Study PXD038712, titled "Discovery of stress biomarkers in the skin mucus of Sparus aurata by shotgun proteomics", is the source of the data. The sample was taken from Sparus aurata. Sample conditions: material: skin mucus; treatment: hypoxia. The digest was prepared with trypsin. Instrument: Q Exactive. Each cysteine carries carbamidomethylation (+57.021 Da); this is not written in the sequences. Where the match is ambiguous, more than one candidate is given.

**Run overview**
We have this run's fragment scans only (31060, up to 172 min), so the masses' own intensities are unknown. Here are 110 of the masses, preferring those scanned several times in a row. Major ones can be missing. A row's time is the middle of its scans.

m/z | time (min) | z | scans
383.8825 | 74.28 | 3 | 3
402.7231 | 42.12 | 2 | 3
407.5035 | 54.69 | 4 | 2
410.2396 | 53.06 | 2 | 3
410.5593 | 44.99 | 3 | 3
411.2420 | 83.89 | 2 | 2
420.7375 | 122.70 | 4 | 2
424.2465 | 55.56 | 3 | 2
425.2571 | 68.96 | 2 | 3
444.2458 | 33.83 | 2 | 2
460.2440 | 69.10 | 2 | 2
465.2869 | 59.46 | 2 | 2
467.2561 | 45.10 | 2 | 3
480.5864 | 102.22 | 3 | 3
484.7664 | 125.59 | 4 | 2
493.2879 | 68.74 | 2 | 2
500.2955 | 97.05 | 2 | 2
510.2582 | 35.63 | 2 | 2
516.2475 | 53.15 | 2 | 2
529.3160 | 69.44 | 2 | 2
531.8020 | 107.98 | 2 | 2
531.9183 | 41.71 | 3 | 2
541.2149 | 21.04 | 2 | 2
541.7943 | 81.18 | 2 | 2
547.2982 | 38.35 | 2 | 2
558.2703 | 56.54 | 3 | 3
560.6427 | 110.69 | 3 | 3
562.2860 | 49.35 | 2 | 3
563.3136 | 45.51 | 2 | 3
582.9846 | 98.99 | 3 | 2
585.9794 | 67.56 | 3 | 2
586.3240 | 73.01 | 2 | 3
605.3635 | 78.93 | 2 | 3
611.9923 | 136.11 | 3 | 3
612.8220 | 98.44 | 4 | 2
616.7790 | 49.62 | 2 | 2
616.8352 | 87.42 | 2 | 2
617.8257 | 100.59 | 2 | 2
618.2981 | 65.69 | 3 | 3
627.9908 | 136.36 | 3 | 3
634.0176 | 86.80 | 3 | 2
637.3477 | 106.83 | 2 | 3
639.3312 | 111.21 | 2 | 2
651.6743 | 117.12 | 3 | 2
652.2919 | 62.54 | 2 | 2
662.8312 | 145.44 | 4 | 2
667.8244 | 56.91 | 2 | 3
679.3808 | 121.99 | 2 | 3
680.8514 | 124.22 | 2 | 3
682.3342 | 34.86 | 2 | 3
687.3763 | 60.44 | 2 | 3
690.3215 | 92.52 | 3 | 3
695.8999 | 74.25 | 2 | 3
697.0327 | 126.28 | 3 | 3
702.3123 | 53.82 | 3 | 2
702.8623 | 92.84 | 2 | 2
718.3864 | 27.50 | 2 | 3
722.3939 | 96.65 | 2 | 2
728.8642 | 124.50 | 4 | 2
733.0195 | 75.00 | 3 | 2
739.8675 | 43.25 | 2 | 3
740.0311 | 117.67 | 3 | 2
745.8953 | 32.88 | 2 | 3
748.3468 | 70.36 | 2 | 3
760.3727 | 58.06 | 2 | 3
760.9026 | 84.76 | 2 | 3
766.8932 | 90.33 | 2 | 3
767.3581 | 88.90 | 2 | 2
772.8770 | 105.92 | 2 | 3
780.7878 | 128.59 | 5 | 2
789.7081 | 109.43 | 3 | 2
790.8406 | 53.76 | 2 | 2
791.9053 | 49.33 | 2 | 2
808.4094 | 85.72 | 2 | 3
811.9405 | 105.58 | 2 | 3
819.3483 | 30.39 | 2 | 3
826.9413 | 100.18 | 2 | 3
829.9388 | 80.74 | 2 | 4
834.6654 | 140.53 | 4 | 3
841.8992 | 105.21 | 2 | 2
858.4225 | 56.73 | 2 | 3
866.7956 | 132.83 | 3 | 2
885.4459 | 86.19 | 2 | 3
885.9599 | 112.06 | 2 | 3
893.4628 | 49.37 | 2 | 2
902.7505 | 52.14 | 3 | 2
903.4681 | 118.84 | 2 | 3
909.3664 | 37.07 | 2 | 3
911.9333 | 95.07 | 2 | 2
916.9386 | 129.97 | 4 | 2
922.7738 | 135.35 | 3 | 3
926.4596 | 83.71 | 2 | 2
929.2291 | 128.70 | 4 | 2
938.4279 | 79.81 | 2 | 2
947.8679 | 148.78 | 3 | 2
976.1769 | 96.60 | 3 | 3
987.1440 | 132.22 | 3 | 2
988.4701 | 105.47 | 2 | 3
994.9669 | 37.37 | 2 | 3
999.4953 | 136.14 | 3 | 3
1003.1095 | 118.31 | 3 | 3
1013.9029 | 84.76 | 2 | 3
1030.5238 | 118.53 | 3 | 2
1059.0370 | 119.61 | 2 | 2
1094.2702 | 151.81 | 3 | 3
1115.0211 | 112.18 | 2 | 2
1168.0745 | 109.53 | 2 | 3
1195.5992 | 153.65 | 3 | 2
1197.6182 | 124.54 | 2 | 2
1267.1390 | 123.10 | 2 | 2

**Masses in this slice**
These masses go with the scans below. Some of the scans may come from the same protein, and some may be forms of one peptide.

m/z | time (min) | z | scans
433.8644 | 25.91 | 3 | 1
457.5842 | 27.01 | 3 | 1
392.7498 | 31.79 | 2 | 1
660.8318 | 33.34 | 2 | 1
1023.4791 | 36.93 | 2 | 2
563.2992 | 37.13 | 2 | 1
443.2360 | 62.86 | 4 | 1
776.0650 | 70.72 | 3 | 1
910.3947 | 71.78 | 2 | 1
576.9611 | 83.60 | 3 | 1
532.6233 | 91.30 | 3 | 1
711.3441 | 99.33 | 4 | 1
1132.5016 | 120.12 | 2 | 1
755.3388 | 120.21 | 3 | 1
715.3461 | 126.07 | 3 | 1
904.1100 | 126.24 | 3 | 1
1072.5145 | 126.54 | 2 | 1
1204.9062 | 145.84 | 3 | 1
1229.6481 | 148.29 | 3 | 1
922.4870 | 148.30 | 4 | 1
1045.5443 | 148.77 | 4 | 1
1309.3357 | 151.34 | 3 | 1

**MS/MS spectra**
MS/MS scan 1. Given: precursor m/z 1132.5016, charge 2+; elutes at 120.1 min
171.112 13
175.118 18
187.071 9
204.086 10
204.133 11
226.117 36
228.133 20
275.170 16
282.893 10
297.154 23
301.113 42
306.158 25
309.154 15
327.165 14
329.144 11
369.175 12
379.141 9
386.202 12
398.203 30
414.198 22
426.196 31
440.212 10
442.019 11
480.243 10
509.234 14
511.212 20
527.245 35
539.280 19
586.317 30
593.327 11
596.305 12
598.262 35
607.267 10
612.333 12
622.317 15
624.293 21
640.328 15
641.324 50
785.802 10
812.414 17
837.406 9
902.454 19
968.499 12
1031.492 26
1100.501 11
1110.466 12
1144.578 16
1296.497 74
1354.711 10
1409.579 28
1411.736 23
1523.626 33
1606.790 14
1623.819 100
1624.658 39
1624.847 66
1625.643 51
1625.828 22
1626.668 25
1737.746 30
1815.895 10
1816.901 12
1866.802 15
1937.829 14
Possible peptides:
  TPQAELTNLYPYCDYEMR, 99%
Labelled peaks: 171.112 is a2, 175.118 is y1, 297.154 is internal PQA, 306.158 is y2, 309.154 is b3-H2O, 327.165 is b3, 329.144 is internal QAE, 398.203 is b4, 426.196 is internal PQAE, 509.234 is b5-H2O, 527.245 is b5, 539.280 is internal PQAEL, 598.262 is y4, 612.333 is a6, 622.317 is b6-H2O, 640.328 is b6, 837.406 is b8-H2O, 968.499 is b9, 1296.497 is y9, 1409.579 is y10, 1523.626 is y11, 1624.658 is y12, 1737.746 is y13, 1866.802 is y14, 1937.829 is y15

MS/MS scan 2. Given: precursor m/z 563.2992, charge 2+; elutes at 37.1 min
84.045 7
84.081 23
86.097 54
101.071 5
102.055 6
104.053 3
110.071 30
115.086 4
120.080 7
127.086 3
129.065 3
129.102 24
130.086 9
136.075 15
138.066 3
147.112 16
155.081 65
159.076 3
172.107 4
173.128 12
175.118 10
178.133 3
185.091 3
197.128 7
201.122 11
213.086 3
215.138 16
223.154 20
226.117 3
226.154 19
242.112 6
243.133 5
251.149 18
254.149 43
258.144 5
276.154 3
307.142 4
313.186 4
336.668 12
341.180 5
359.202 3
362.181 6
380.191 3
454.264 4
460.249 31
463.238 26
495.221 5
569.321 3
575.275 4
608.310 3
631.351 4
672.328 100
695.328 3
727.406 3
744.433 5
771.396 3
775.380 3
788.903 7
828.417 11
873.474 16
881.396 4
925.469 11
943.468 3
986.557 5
Possible peptides:
  LSPGVPDTPSR, 99%
Labelled peaks: 86.097 is Imm-L/I, 173.128 is a2, 175.118 is y1, 201.122 is b2, 242.112 is internal SPG, 254.149 is internal PGV, 336.668 is y6²⁺, 341.180 is internal SPGV, 359.202 is y3, 454.264 is b5, 460.249 is y4, 463.238 is y9²⁺, 575.275 is y5, 672.328 is y6, 771.396 is y7, 828.417 is y8, 925.469 is y9

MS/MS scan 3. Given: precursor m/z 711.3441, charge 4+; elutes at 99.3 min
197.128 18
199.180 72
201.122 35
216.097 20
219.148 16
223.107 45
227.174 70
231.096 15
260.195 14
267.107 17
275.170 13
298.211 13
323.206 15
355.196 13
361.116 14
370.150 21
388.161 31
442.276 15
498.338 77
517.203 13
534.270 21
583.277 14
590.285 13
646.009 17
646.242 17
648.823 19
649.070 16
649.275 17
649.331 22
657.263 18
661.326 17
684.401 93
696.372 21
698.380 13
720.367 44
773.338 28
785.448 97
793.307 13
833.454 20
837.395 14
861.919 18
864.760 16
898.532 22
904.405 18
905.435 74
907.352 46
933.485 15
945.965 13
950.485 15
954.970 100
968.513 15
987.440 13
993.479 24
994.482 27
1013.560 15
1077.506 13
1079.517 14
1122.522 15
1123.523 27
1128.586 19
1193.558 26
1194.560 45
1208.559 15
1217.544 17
Possible peptides:
  SYHEEFNPPKEPMKDDLTGEPLIR, 90%
Labelled peaks: 223.107 is a2, 323.206 is internal PPK, 355.196 is internal PKE, 370.150 is b3-H2O, 388.161 is b3, 498.338 is y4, 517.203 is b4, 646.009 is y17³⁺, 646.242 is b5, 648.823 is y22⁴⁺, 649.070 is y22⁴⁺ iso1, 684.401 is y6, 785.448 is y7, 793.307 is b6, 864.760 is y22³⁺, 898.532 is y8, 907.352 is b7, 968.513 is y17²⁺, 1013.560 is y9, 1128.586 is y10

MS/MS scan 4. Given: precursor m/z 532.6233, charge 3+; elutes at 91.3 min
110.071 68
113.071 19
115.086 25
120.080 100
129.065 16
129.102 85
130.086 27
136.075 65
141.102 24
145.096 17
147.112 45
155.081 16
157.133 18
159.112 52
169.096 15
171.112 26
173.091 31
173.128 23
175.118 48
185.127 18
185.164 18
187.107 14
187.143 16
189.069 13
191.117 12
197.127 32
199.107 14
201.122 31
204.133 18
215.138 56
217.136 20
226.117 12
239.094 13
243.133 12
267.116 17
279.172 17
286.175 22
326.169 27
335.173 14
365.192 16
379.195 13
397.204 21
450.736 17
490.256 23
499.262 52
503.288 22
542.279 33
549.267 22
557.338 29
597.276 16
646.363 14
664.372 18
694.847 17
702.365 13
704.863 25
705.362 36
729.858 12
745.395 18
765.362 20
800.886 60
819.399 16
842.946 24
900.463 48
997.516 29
Possible peptides:
  VGHAVLSINGVDVMGK, 99%
Labelled peaks: 110.071 is Imm-H, 129.102 is a2, 130.086 is y1-NH3, 147.112 is y1, 187.107 is y2-NH3, 204.133 is y2, 335.173 is y3, 365.192 is b4, 549.267 is y5, 646.363 is b7-H2O, 664.372 is b7, 705.362 is y7, 819.399 is y8

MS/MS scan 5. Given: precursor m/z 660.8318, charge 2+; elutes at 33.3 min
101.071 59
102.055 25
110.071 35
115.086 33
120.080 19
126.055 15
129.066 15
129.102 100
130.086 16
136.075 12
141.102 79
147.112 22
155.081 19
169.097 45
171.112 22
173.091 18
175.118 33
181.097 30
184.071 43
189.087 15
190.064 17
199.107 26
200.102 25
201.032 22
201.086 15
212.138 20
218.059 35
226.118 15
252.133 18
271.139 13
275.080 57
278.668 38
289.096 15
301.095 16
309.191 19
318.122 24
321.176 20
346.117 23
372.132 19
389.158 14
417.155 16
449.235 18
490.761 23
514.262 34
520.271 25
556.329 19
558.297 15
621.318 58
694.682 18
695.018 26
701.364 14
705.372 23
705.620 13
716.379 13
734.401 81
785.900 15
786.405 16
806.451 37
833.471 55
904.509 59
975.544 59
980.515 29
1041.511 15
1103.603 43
Possible peptides:
  GCGAAAVITAQSSK, 99%
Labelled peaks: 101.071 is Imm-Q, 129.102 is y1-H2O, 130.086 is y1-NH3, 147.112 is y1, 190.064 is a2, 200.102 is internal GAA, 218.059 is b2, 271.139 is internal GAAA, 275.080 is b3, 289.096 is internal CGA, 318.122 is a4, 321.176 is y3, 346.117 is b4, 389.158 is a5, 417.155 is b5, 449.235 is y4, 520.271 is y5, 621.318 is y6, 734.401 is y7, 833.471 is y8, 904.509 is y9, 975.544 is y10, 1103.603 is y12

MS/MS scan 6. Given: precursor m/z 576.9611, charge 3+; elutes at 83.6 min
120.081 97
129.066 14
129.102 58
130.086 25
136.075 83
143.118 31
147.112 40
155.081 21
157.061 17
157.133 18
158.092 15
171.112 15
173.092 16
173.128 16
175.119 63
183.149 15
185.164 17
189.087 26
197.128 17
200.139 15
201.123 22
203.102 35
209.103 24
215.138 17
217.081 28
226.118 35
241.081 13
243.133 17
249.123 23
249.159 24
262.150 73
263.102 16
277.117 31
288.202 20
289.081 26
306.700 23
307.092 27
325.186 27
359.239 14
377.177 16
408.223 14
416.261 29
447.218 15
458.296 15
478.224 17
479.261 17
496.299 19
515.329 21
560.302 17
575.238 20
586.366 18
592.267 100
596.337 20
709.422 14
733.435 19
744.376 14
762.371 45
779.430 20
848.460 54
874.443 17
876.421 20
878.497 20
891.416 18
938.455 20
Possible peptides:
  APQVTVLEEGINTDSR, 99%
Labelled peaks: 158.092 is y1-NH3, 175.119 is y1, 262.150 is y2, 325.186 is internal PQV, 377.177 is y3, 478.224 is y4, 479.261 is b5-H2O, 575.238 is y5-NH3, 592.267 is y5, 596.337 is b6, 709.422 is b7, 762.371 is y7, 891.416 is y8

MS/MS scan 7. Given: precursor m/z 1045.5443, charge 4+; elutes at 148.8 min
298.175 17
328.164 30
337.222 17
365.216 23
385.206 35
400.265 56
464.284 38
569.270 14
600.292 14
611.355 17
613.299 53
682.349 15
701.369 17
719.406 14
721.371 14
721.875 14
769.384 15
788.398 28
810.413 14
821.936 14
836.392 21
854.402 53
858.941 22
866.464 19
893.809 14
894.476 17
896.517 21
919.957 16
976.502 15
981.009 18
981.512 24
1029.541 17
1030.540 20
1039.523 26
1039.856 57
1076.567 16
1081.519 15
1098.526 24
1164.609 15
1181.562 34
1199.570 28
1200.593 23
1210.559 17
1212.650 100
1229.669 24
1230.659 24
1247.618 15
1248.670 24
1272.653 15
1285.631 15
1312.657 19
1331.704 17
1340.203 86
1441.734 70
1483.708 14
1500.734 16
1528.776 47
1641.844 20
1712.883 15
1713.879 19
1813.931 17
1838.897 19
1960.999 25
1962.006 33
Possible peptides:
  SPLSPMPGSPFTLSTPSAPGPLVFTALSPDSLQLSWDKPR, 95%
Labelled peaks: 298.175 is b3, 365.216 is internal PGPL, 385.206 is b4, 400.265 is y3, 464.284 is internal PGPLV, 611.355 is internal PGPLVF, 613.299 is b6, 701.369 is y5, 721.371 is y12²⁺, 721.875 is y12²⁺ iso1, 788.398 is y6, 836.392 is b9-H2O, 854.402 is b9, 893.809 is y25³⁺, 981.009 is y17²⁺, 981.512 is y17²⁺ iso1, 1029.541 is y8, 1030.540 is y18²⁺, 1098.526 is b11, 1181.562 is b12-H2O, 1199.570 is b12, 1212.650 is y22²⁺, 1229.669 is y10, 1312.657 is b13, 1331.704 is y25-NH3²⁺, 1340.203 is y25²⁺, 1441.734 is y12, 1500.734 is b15, 1528.776 is y13, 1641.844 is y14, 1712.883 is y15, 1713.879 is y15 iso1, 1813.931 is y16, 1960.999 is y17, 1962.006 is y17 iso1

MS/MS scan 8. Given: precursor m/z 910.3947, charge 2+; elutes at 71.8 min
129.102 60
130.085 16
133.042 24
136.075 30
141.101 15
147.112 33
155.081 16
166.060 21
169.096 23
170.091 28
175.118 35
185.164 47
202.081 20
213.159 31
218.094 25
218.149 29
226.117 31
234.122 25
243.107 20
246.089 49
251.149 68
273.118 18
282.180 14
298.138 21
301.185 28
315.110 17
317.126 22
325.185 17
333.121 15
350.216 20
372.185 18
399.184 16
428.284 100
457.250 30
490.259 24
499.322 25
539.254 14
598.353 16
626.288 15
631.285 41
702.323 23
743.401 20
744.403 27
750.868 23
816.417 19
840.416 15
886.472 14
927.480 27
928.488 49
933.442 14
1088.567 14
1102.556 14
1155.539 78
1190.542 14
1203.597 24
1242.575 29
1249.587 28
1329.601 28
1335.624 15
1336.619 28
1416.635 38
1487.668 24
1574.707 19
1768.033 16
Possible peptides:
  NMSASSSPMSTLSSNYR, 90%
Labelled peaks: 136.075 is Imm-Y, 175.118 is y1, 218.094 is a2, 246.089 is b2, 315.110 is b3-H2O, 333.121 is b3, 539.254 is y4, 626.288 is y5, 840.416 is y7, 1155.539 is y10, 1242.575 is y11, 1329.601 is y12, 1416.635 is y13, 1487.668 is y14, 1574.707 is y15

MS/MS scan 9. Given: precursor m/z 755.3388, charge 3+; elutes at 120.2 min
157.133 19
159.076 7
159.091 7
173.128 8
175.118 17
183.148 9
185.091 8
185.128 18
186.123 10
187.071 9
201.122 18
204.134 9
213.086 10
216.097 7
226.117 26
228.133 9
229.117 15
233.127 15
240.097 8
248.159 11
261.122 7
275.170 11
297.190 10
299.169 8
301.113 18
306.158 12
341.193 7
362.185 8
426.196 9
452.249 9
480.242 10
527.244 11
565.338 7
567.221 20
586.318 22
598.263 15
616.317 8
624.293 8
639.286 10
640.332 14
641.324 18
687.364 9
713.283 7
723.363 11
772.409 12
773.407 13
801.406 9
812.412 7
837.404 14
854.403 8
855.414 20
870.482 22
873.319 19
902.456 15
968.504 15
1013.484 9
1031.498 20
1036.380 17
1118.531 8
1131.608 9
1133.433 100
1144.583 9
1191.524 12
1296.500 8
The same neutral mass as scan 1, in a different charge state and at about the same time. Recurring here: scan 1's b5, b6, b9, y1, y2, y4 and y9.
Possible peptides:
  TPQAELTNLYPYCDYEMR, 99%
Labelled peaks: 175.118 is y1, 299.169 is a3, 306.158 is y2, 426.196 is internal PQAE, 527.244 is b5, 567.221 is y8²⁺, 598.263 is y4, 640.332 is b6, 713.283 is y5, 723.363 is b7-H2O, 837.404 is b8-H2O, 855.414 is b8, 873.319 is y6, 968.504 is b9, 1036.380 is y7, 1133.433 is y8, 1296.500 is y9

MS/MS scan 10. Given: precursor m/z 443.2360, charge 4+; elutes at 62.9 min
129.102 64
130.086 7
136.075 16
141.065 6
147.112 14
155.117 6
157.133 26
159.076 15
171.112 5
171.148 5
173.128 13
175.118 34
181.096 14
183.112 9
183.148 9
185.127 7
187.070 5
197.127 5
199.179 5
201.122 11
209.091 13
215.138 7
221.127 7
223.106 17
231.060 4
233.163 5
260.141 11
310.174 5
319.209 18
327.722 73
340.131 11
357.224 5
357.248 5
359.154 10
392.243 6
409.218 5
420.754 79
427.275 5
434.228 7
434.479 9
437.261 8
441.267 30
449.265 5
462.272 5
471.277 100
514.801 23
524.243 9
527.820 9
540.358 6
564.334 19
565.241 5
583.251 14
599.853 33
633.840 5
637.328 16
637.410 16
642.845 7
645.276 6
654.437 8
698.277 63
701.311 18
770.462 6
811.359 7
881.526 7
Possible peptides:
  EPMKDDLTGEPLIRR, 99%
Labelled peaks: 141.065 is internal TG-H2O, 159.076 is internal TG, 175.118 is y1, 187.070 is internal GE, 197.127 is internal LT-H2O, 209.091 is b2-H2O, 215.138 is internal LT, 231.060 is internal DD, 260.141 is internal MK, 319.209 is y5-NH3²⁺, 327.722 is y5²⁺, 340.131 is b3-H2O, 359.154 is internal KDD, 392.243 is y6²⁺, 420.754 is y7²⁺, 427.275 is y3-NH3, 462.272 is y8-H2O²⁺, 471.277 is y8²⁺, 527.820 is y9²⁺, 540.358 is y4-NH3, 583.251 is b5-H2O, 633.840 is y11-H2O²⁺, 637.410 is y5-NH3, 642.845 is y11²⁺, 654.437 is y5, 698.277 is b6-H2O, 811.359 is b7-H2O

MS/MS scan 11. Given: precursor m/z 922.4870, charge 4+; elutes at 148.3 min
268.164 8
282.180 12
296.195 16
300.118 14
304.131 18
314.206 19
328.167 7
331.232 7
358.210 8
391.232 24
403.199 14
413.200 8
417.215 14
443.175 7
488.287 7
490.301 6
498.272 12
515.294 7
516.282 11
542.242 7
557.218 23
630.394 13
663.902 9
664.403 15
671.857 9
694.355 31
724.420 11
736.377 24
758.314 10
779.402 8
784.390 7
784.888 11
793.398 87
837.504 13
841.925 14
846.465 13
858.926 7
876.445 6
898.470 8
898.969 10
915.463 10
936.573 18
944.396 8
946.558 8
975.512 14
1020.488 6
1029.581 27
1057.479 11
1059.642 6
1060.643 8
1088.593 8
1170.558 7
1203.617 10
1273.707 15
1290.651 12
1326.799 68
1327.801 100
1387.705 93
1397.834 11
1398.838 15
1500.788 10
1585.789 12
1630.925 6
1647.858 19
Possible peptides:
  LMPIAIQLHQQPSEENPIFLPSDLETDWLLAK, 90%
Labelled peaks: 282.180 is internal PIA, 300.118 is internal PSD, 314.206 is y3-NH3, 331.232 is y3, 358.210 is internal PIF, 413.200 is internal LPSD, 443.175 is internal PSEE, 542.242 is internal PSDLE, 557.218 is internal PSEEN, 630.394 is y5, 694.355 is y12²⁺, 846.465 is y7, 915.463 is b16²⁺, 975.512 is y8, 1088.593 is y9, 1203.617 is y10, 1273.707 is b11, 1290.651 is y11, 1387.705 is y12, 1500.788 is y13, 1647.858 is y14

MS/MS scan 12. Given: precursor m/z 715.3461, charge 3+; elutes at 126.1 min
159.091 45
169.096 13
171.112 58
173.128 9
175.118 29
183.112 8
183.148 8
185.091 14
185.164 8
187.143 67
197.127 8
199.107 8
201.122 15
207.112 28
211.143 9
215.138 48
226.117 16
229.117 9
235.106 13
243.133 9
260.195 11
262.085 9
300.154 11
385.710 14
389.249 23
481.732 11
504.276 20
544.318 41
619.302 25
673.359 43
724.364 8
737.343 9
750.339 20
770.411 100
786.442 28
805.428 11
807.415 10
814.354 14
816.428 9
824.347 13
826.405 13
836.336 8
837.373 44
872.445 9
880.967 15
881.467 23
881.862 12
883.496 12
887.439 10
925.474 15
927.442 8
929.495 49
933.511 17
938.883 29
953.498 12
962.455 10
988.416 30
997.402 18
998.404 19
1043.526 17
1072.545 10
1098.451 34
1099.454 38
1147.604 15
Possible peptides:
  SFSEVTYSSLCLPENIAAR, 99%
Labelled peaks: 175.118 is y1, 207.112 is a2, 235.106 is b2, 385.710 is y7²⁺, 544.318 is y5, 673.359 is y6, 770.411 is y7, 814.354 is b7, 883.496 is y8, 988.416 is b9, 1043.526 is y9

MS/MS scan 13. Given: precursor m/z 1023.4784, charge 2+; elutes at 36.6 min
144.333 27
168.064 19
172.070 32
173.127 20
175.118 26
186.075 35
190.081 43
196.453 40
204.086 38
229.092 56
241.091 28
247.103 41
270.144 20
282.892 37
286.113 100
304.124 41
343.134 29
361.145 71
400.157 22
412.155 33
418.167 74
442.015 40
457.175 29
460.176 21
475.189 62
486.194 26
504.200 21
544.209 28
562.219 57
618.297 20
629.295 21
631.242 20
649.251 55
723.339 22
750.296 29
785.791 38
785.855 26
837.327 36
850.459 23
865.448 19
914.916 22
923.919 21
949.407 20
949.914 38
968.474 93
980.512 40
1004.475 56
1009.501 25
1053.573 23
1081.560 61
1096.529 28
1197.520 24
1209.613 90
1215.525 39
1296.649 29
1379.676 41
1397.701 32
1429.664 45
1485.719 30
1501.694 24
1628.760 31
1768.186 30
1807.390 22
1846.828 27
Possible peptides:
  FQEEDTLSASDMLKEFR, 40%
Labelled peaks: 175.118 is y1, 631.242 is b5-H2O, 649.251 is b5, 750.296 is b6, 1096.529 is y9, 1296.649 is y11, 1379.676 is y12-H2O, 1397.701 is y12

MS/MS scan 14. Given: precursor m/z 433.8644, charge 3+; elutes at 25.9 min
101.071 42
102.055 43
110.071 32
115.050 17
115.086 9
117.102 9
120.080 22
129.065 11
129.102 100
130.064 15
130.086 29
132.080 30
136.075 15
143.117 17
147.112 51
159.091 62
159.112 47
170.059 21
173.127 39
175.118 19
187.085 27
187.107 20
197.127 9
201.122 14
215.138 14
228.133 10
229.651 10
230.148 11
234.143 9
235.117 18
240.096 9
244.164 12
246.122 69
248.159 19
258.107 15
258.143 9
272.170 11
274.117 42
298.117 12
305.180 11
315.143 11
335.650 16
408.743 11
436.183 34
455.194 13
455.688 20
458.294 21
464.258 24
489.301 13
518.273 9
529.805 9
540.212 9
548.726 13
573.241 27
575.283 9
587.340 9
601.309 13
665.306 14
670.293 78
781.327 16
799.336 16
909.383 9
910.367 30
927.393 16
Possible peptides:
  VSWQEPHCEK, 99%
Labelled peaks: 101.071 is Imm-Q, 102.055 is Imm-E, 110.071 is Imm-H, 129.102 is y1-H2O, 130.086 is y1-NH3, 147.112 is y1, 159.091 is Imm-W, 159.112 is a2, 187.107 is b2, 258.143 is y2-H2O, 335.650 is y5²⁺, 436.183 is y3, 455.194 is y7-H2O²⁺, 455.688 is y7-NH3²⁺, 548.726 is y8-NH3²⁺, 573.241 is y4, 670.293 is y5, 781.327 is y6-H2O, 799.336 is y6, 909.383 is y7-H2O, 910.367 is y7-NH3, 927.393 is y7

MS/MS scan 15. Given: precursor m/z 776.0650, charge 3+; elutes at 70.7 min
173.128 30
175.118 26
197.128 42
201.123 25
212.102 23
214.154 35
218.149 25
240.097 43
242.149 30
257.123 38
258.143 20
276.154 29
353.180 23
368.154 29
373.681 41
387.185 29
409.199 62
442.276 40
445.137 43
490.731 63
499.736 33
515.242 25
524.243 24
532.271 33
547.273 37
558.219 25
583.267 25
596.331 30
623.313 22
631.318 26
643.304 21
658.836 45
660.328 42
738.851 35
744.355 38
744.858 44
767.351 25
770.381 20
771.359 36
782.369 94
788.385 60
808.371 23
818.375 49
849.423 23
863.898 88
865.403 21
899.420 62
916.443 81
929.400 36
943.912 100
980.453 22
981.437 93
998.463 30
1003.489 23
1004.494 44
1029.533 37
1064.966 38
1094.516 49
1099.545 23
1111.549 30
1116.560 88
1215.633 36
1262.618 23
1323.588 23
Possible peptides:
  QLQQEHAYLVSLQQQQQEK, 99%
Labelled peaks: 173.128 is internal SL-CO, 201.123 is internal SL, 214.154 is a2, 242.149 is b2, 257.123 is internal QQ, 258.143 is y2-H2O, 276.154 is y2, 353.180 is b3-NH3, 373.681 is b6-H2O²⁺, 387.185 is y3-NH3, 409.199 is b7-H2O²⁺, 490.731 is b8-H2O²⁺, 499.736 is b8²⁺, 515.242 is y4-NH3, 532.271 is y4, 547.273 is b9-H2O²⁺, 643.304 is y5-NH3, 660.328 is y5, 770.381 is precursor-NH3³⁺, 771.359 is y6-NH3, 788.385 is y6, 818.375 is b7-NH3, 899.420 is y7-NH3, 916.443 is y7, 980.453 is b8-H2O, 981.437 is b8-NH3, 998.463 is b8, 1029.533 is y8, 1094.516 is b9-NH3, 1111.549 is b9, 1116.560 is y9, 1215.633 is y10

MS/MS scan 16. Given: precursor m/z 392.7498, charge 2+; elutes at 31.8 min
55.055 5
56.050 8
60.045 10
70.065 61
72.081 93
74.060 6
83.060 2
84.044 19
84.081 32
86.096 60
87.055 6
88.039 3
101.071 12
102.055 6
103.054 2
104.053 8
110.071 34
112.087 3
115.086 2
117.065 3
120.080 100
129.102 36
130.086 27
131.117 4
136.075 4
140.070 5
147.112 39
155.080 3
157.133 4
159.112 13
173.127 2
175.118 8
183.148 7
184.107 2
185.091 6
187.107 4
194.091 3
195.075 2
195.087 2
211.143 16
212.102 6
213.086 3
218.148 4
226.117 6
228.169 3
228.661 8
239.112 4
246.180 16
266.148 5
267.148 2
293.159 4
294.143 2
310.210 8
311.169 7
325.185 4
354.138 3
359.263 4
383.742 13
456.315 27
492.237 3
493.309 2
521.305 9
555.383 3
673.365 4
Possible peptides:
  QTVPLVK, 99%
Labelled peaks: 70.065 is Imm-P, 72.081 is Imm-V, 74.060 is Imm-T, 84.044 is Imm-Q-NH3, 84.081 is Imm-K-NH3, 86.096 is Imm-L/I, 101.071 is a1, 129.102 is y1-H2O, 130.086 is y1-NH3, 147.112 is y1, 183.148 is internal PL-CO, 211.143 is internal PL, 212.102 is b2-H2O, 213.086 is b2-NH3, 228.169 is y2-H2O, 228.661 is y4²⁺, 246.180 is y2, 310.210 is internal VPL, 311.169 is b3-H2O, 359.263 is y3, 383.742 is precursor-H2O²⁺, 456.315 is y4, 521.305 is b5-H2O, 555.383 is y5

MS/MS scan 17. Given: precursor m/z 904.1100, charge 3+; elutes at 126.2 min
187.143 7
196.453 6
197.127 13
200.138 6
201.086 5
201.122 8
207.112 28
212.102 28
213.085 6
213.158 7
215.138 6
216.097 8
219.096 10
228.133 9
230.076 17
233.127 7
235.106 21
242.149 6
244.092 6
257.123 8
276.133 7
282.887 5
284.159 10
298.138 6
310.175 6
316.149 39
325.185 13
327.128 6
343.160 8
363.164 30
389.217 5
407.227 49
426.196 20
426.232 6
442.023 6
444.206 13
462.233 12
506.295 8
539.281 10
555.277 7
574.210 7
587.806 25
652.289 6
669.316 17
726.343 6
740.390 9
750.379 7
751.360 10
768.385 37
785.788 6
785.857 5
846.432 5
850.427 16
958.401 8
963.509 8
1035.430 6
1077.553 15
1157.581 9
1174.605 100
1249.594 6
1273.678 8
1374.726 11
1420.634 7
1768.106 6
Possible peptides:
  SFQVNGDSAETSLTVPNLTENVPYK, 99%
Labelled peaks: 187.143 is internal LT-CO, 197.127 is internal VP, 200.138 is internal QV-CO, 201.086 is internal AE, 201.122 is internal SL, 207.112 is a2, 212.102 is internal PN, 215.138 is internal LT, 216.097 is internal EN-CO, 228.133 is internal QV, 235.106 is b2, 244.092 is internal EN, 276.133 is internal FQ, 310.175 is y2, 325.185 is internal PNL, 343.160 is internal ENV, 363.164 is b3, 389.217 is y3-H2O, 407.227 is y3, 426.232 is internal PNLT, 444.206 is internal TENV, 462.233 is b4, 506.295 is y4, 539.281 is y9²⁺, 555.277 is internal PNLTE, 587.806 is y10²⁺, 669.316 is internal PNLTEN, 850.427 is y7, 963.509 is y8, 1035.430 is b10, 1077.553 is y9, 1157.581 is y10-NH3, 1174.605 is y10, 1273.678 is y11, 1374.726 is y12

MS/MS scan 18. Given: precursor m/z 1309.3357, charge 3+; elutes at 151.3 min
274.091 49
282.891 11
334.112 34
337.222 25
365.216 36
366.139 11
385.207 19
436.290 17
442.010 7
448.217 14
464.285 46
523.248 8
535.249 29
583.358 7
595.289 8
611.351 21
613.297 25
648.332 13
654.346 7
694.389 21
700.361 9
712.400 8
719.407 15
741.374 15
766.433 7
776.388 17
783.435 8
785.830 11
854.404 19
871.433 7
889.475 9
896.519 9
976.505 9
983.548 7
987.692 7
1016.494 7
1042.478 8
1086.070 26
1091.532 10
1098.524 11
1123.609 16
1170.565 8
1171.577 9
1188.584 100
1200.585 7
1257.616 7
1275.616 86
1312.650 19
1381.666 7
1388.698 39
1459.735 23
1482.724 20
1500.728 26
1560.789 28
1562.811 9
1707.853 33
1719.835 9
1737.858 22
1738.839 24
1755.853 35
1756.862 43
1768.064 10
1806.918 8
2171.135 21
Relative to scan 7, this peptide measures about 253.16 Da lighter. Shared peaks include that scan's b4, b6, b9, b11, b13 and b15. Moved by the same mass: that scan's y5 to 448.217 (y3 here), y8 to 776.388 (y6 here), y10 to 976.505 (y8 here), y12 to 1188.584 (y10 here), y13 to 1275.616 (y11 here).
Possible peptides:
  SPLSPMPGSPFTLSTPSAPGPLVFTALSPDSLQLSWDK, 99%
Labelled peaks: 365.216 is internal PGPL, 385.207 is b4, 448.217 is y3, 464.285 is internal PGPLV, 535.249 is y4, 595.289 is b6-H2O, 611.351 is internal PGPLVF, 613.297 is b6, 648.332 is y5, 654.346 is internal PDSLQL, 776.388 is y6, 854.404 is b9, 889.475 is y7, 976.505 is y8, 1086.070 is y20²⁺, 1091.532 is y9, 1098.524 is b11, 1170.565 is y10-H2O, 1171.577 is y10-H2O iso1, 1188.584 is y10, 1257.616 is y11-H2O, 1275.616 is y11, 1312.650 is b13, 1381.666 is b14-H2O, 1388.698 is y12, 1459.735 is y13, 1482.724 is b15-H2O, 1500.728 is b15, 1560.789 is y14, 1707.853 is y15, 1737.858 is b18-H2O, 1755.853 is b18, 1756.862 is b18 iso1, 1806.918 is y16, 2171.135 is y20

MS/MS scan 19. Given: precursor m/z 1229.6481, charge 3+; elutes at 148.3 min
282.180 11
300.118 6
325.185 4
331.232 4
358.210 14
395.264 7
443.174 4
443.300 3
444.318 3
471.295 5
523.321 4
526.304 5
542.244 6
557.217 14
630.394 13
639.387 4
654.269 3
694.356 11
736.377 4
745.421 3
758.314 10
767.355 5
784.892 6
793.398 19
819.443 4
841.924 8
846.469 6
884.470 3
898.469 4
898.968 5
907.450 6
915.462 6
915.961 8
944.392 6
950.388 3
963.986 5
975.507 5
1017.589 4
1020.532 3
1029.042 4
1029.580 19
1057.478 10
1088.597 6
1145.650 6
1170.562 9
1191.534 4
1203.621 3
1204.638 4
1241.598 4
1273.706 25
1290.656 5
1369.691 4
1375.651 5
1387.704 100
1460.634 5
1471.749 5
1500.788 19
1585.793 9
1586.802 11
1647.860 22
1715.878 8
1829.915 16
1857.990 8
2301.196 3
Same neutral mass as scan 11, in a different charge state and at about the same time. The peaks in common include that scan's y8, y9, y10, y11, y12, y12²⁺, y13 and y14.
Possible peptides:
  LMPIAIQLHQQPSEENPIFLPSDLETDWLLAK, 99%
Labelled peaks: 282.180 is internal PIA, 300.118 is internal PSD, 325.185 is internal NPI, 331.232 is y3, 358.210 is internal PIF, 395.264 is internal PIAI, 443.174 is internal PSEE, 444.318 is y4, 471.295 is internal PIFL, 523.321 is internal PIAIQ, 526.304 is b5, 542.244 is internal PSDLE, 557.217 is internal PSEEN, 630.394 is y5, 639.387 is b6, 654.269 is internal PSEENP, 694.356 is y12²⁺, 745.421 is y6, 846.469 is y7, 915.462 is b16²⁺, 915.961 is b16²⁺ iso1, 963.986 is b17²⁺, 975.507 is y8, 1017.589 is b9, 1020.532 is b18²⁺, 1088.597 is y9, 1145.650 is b10, 1203.621 is y10, 1273.706 is b11, 1290.656 is y11, 1369.691 is y12-H2O, 1387.704 is y12, 1471.749 is b26²⁺, 1500.788 is y13, 1647.860 is y14, 1715.878 is b15, 1829.915 is b16, 1857.990 is y16

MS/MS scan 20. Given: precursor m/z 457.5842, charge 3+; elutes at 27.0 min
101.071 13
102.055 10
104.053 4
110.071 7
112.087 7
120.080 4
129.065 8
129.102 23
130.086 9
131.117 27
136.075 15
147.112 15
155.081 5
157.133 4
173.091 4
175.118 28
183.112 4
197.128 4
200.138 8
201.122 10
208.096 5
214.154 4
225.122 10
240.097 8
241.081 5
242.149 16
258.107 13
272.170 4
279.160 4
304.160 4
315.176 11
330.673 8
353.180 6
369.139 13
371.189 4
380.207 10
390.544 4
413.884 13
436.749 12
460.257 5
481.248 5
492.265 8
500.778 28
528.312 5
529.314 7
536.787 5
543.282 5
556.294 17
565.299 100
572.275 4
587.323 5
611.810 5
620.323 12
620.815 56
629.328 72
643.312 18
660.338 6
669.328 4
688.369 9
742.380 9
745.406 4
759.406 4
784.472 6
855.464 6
Possible peptides:
  IQEQLVAERER, 99%
Labelled peaks: 101.071 is Imm-Q, 102.055 is Imm-E, 112.087 is Imm-R-NH3, 175.118 is y1, 214.154 is a2, 225.122 is b2-NH3, 240.097 is internal QE-H2O, 242.149 is b2, 258.107 is internal QE, 304.160 is y2, 330.673 is y5²⁺, 353.180 is b3-H2O, 371.189 is b3, 380.207 is y6²⁺, 436.749 is y7²⁺, 460.257 is y3, 492.265 is y8-NH3²⁺, 500.778 is y8²⁺, 556.294 is y9-H2O²⁺, 565.299 is y9²⁺, 572.275 is y4-NH3, 620.323 is y10-H2O²⁺, 620.815 is y10-NH3²⁺, 629.328 is y10²⁺, 643.312 is y5-NH3, 660.338 is y5, 742.380 is y6-NH3, 759.406 is y6, 855.464 is y7-NH3

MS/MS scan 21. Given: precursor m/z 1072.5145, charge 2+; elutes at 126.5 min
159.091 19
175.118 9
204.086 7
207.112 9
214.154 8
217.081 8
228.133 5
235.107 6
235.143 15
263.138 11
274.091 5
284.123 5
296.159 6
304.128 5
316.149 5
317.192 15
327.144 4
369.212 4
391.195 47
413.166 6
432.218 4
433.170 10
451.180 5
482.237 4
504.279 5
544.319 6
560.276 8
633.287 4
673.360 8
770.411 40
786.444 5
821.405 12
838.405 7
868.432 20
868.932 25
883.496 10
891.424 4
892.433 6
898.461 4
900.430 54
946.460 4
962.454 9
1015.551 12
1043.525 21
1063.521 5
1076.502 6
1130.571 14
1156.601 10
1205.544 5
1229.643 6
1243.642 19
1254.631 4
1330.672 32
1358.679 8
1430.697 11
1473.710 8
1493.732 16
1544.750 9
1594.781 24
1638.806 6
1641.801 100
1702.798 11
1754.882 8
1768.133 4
Same neutral mass as scan 12, at another charge and at about the same time. The peaks in common include that scan's b2, y1, y5, y6, y7, y8 and y9.
Possible peptides:
  SFSEVTYSSLCLPENIAAR, 90%
Labelled peaks: 175.118 is y1, 207.112 is a2, 235.107 is b2, 304.128 is b3-H2O, 316.149 is internal SEV, 317.192 is y3, 433.170 is b4-H2O, 451.180 is b4, 544.319 is y5, 633.287 is b6-H2O, 673.360 is y6, 770.411 is y7, 883.496 is y8, 946.460 is y17-H2O²⁺, 1043.525 is y9, 1156.601 is y10, 1243.642 is y11, 1330.672 is y12, 1493.732 is y13, 1594.781 is y14

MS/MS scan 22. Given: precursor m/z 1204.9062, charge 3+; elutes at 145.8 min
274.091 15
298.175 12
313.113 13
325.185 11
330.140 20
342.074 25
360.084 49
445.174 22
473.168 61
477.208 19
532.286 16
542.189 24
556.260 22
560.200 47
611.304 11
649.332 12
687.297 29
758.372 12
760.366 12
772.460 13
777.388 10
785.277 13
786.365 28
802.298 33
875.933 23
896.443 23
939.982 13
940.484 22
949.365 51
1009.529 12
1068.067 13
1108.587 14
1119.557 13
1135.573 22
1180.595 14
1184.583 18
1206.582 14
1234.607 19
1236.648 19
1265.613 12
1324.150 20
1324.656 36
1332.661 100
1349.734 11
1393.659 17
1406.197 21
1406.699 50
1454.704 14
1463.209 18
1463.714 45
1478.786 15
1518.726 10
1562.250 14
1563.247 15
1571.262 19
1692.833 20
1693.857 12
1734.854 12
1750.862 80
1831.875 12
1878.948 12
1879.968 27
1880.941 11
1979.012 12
Possible peptides: unknown

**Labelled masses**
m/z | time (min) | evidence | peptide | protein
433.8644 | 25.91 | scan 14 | VSWQEPHCEK | ITGB4
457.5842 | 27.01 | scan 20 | IQEQLVAERER | GTPase IMAP family member 4-like (A0A671XD59)
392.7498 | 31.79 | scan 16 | QTVPLVK | AK2
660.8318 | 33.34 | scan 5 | GCGAAAVITAQSSK | a variant or close relative of ITGB4
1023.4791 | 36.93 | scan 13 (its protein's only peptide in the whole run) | FQEEDTLSASDMLKEFR (only a guess) | CGAS, if the peptide is right (rests on one peptide)
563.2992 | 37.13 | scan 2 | LSPGVPDTPSR | ITGB4
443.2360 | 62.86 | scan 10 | EPMKDDLTGEPLIRR | AK2
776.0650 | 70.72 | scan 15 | QLQQEHAYLVSLQQQQQEK | MINK1
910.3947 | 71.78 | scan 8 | NMSASSSPMSTLSSNYR | ITGB4
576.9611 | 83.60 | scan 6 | APQVTVLEEGINTDSR | svild
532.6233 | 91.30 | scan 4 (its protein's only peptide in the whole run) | VGHAVLSINGVDVMGK | TRAPPC4 (rests on one peptide)
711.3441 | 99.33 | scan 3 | SYHEEFNPPKEPMKDDLTGEPLIR | AK2
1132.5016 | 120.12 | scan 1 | TPQAELTNLYPYCDYEMR | ITGB4
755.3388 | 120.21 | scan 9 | TPQAELTNLYPYCDYEMR | ITGB4
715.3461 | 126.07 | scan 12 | SFSEVTYSSLCLPENIAAR | Si:dkey-17e16.9 (A0A671WXM6)
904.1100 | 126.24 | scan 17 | SFQVNGDSAETSLTVPNLTENVPYK | ITGB4
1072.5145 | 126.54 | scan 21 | SFSEVTYSSLCLPENIAAR | Si:dkey-17e16.9 (A0A671WXM6)
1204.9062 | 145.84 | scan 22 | unlabelled | -
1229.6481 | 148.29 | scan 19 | LMPIAIQLHQQPSEENPIFLPSDLETDWLLAK | Si:dkey-17e16.9 (A0A671WXM6)
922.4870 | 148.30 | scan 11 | LMPIAIQLHQQPSEENPIFLPSDLETDWLLAK | Si:dkey-17e16.9 (A0A671WXM6)
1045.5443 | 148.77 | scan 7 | SPLSPMPGSPFTLSTPSAPGPLVFTALSPDSLQLSWDKPR | ITGB4
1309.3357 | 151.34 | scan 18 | SPLSPMPGSPFTLSTPSAPGPLVFTALSPDSLQLSWDK | ITGB4

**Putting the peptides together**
- Scans 1, 2, 5, 7, 8, 9, 14, 17 and 18: 8 peptides of Integrin beta (ITGB4, A0A671XA95) or of its close relatives.
- Scans 3, 10 and 16: 3 peptides of Adenylate kinase 2, mitochondrial (AK2, A0A671XBJ9). These scans cover residues 153-177 and 195-201 of its 243 residues.
- Scans 11, 12, 19 and 21: 2 peptides of Si:dkey-17e16.9 (LOC115573718, A0A671WXM6). These scans cover residues 294-325 and 402-420 of its 633 residues.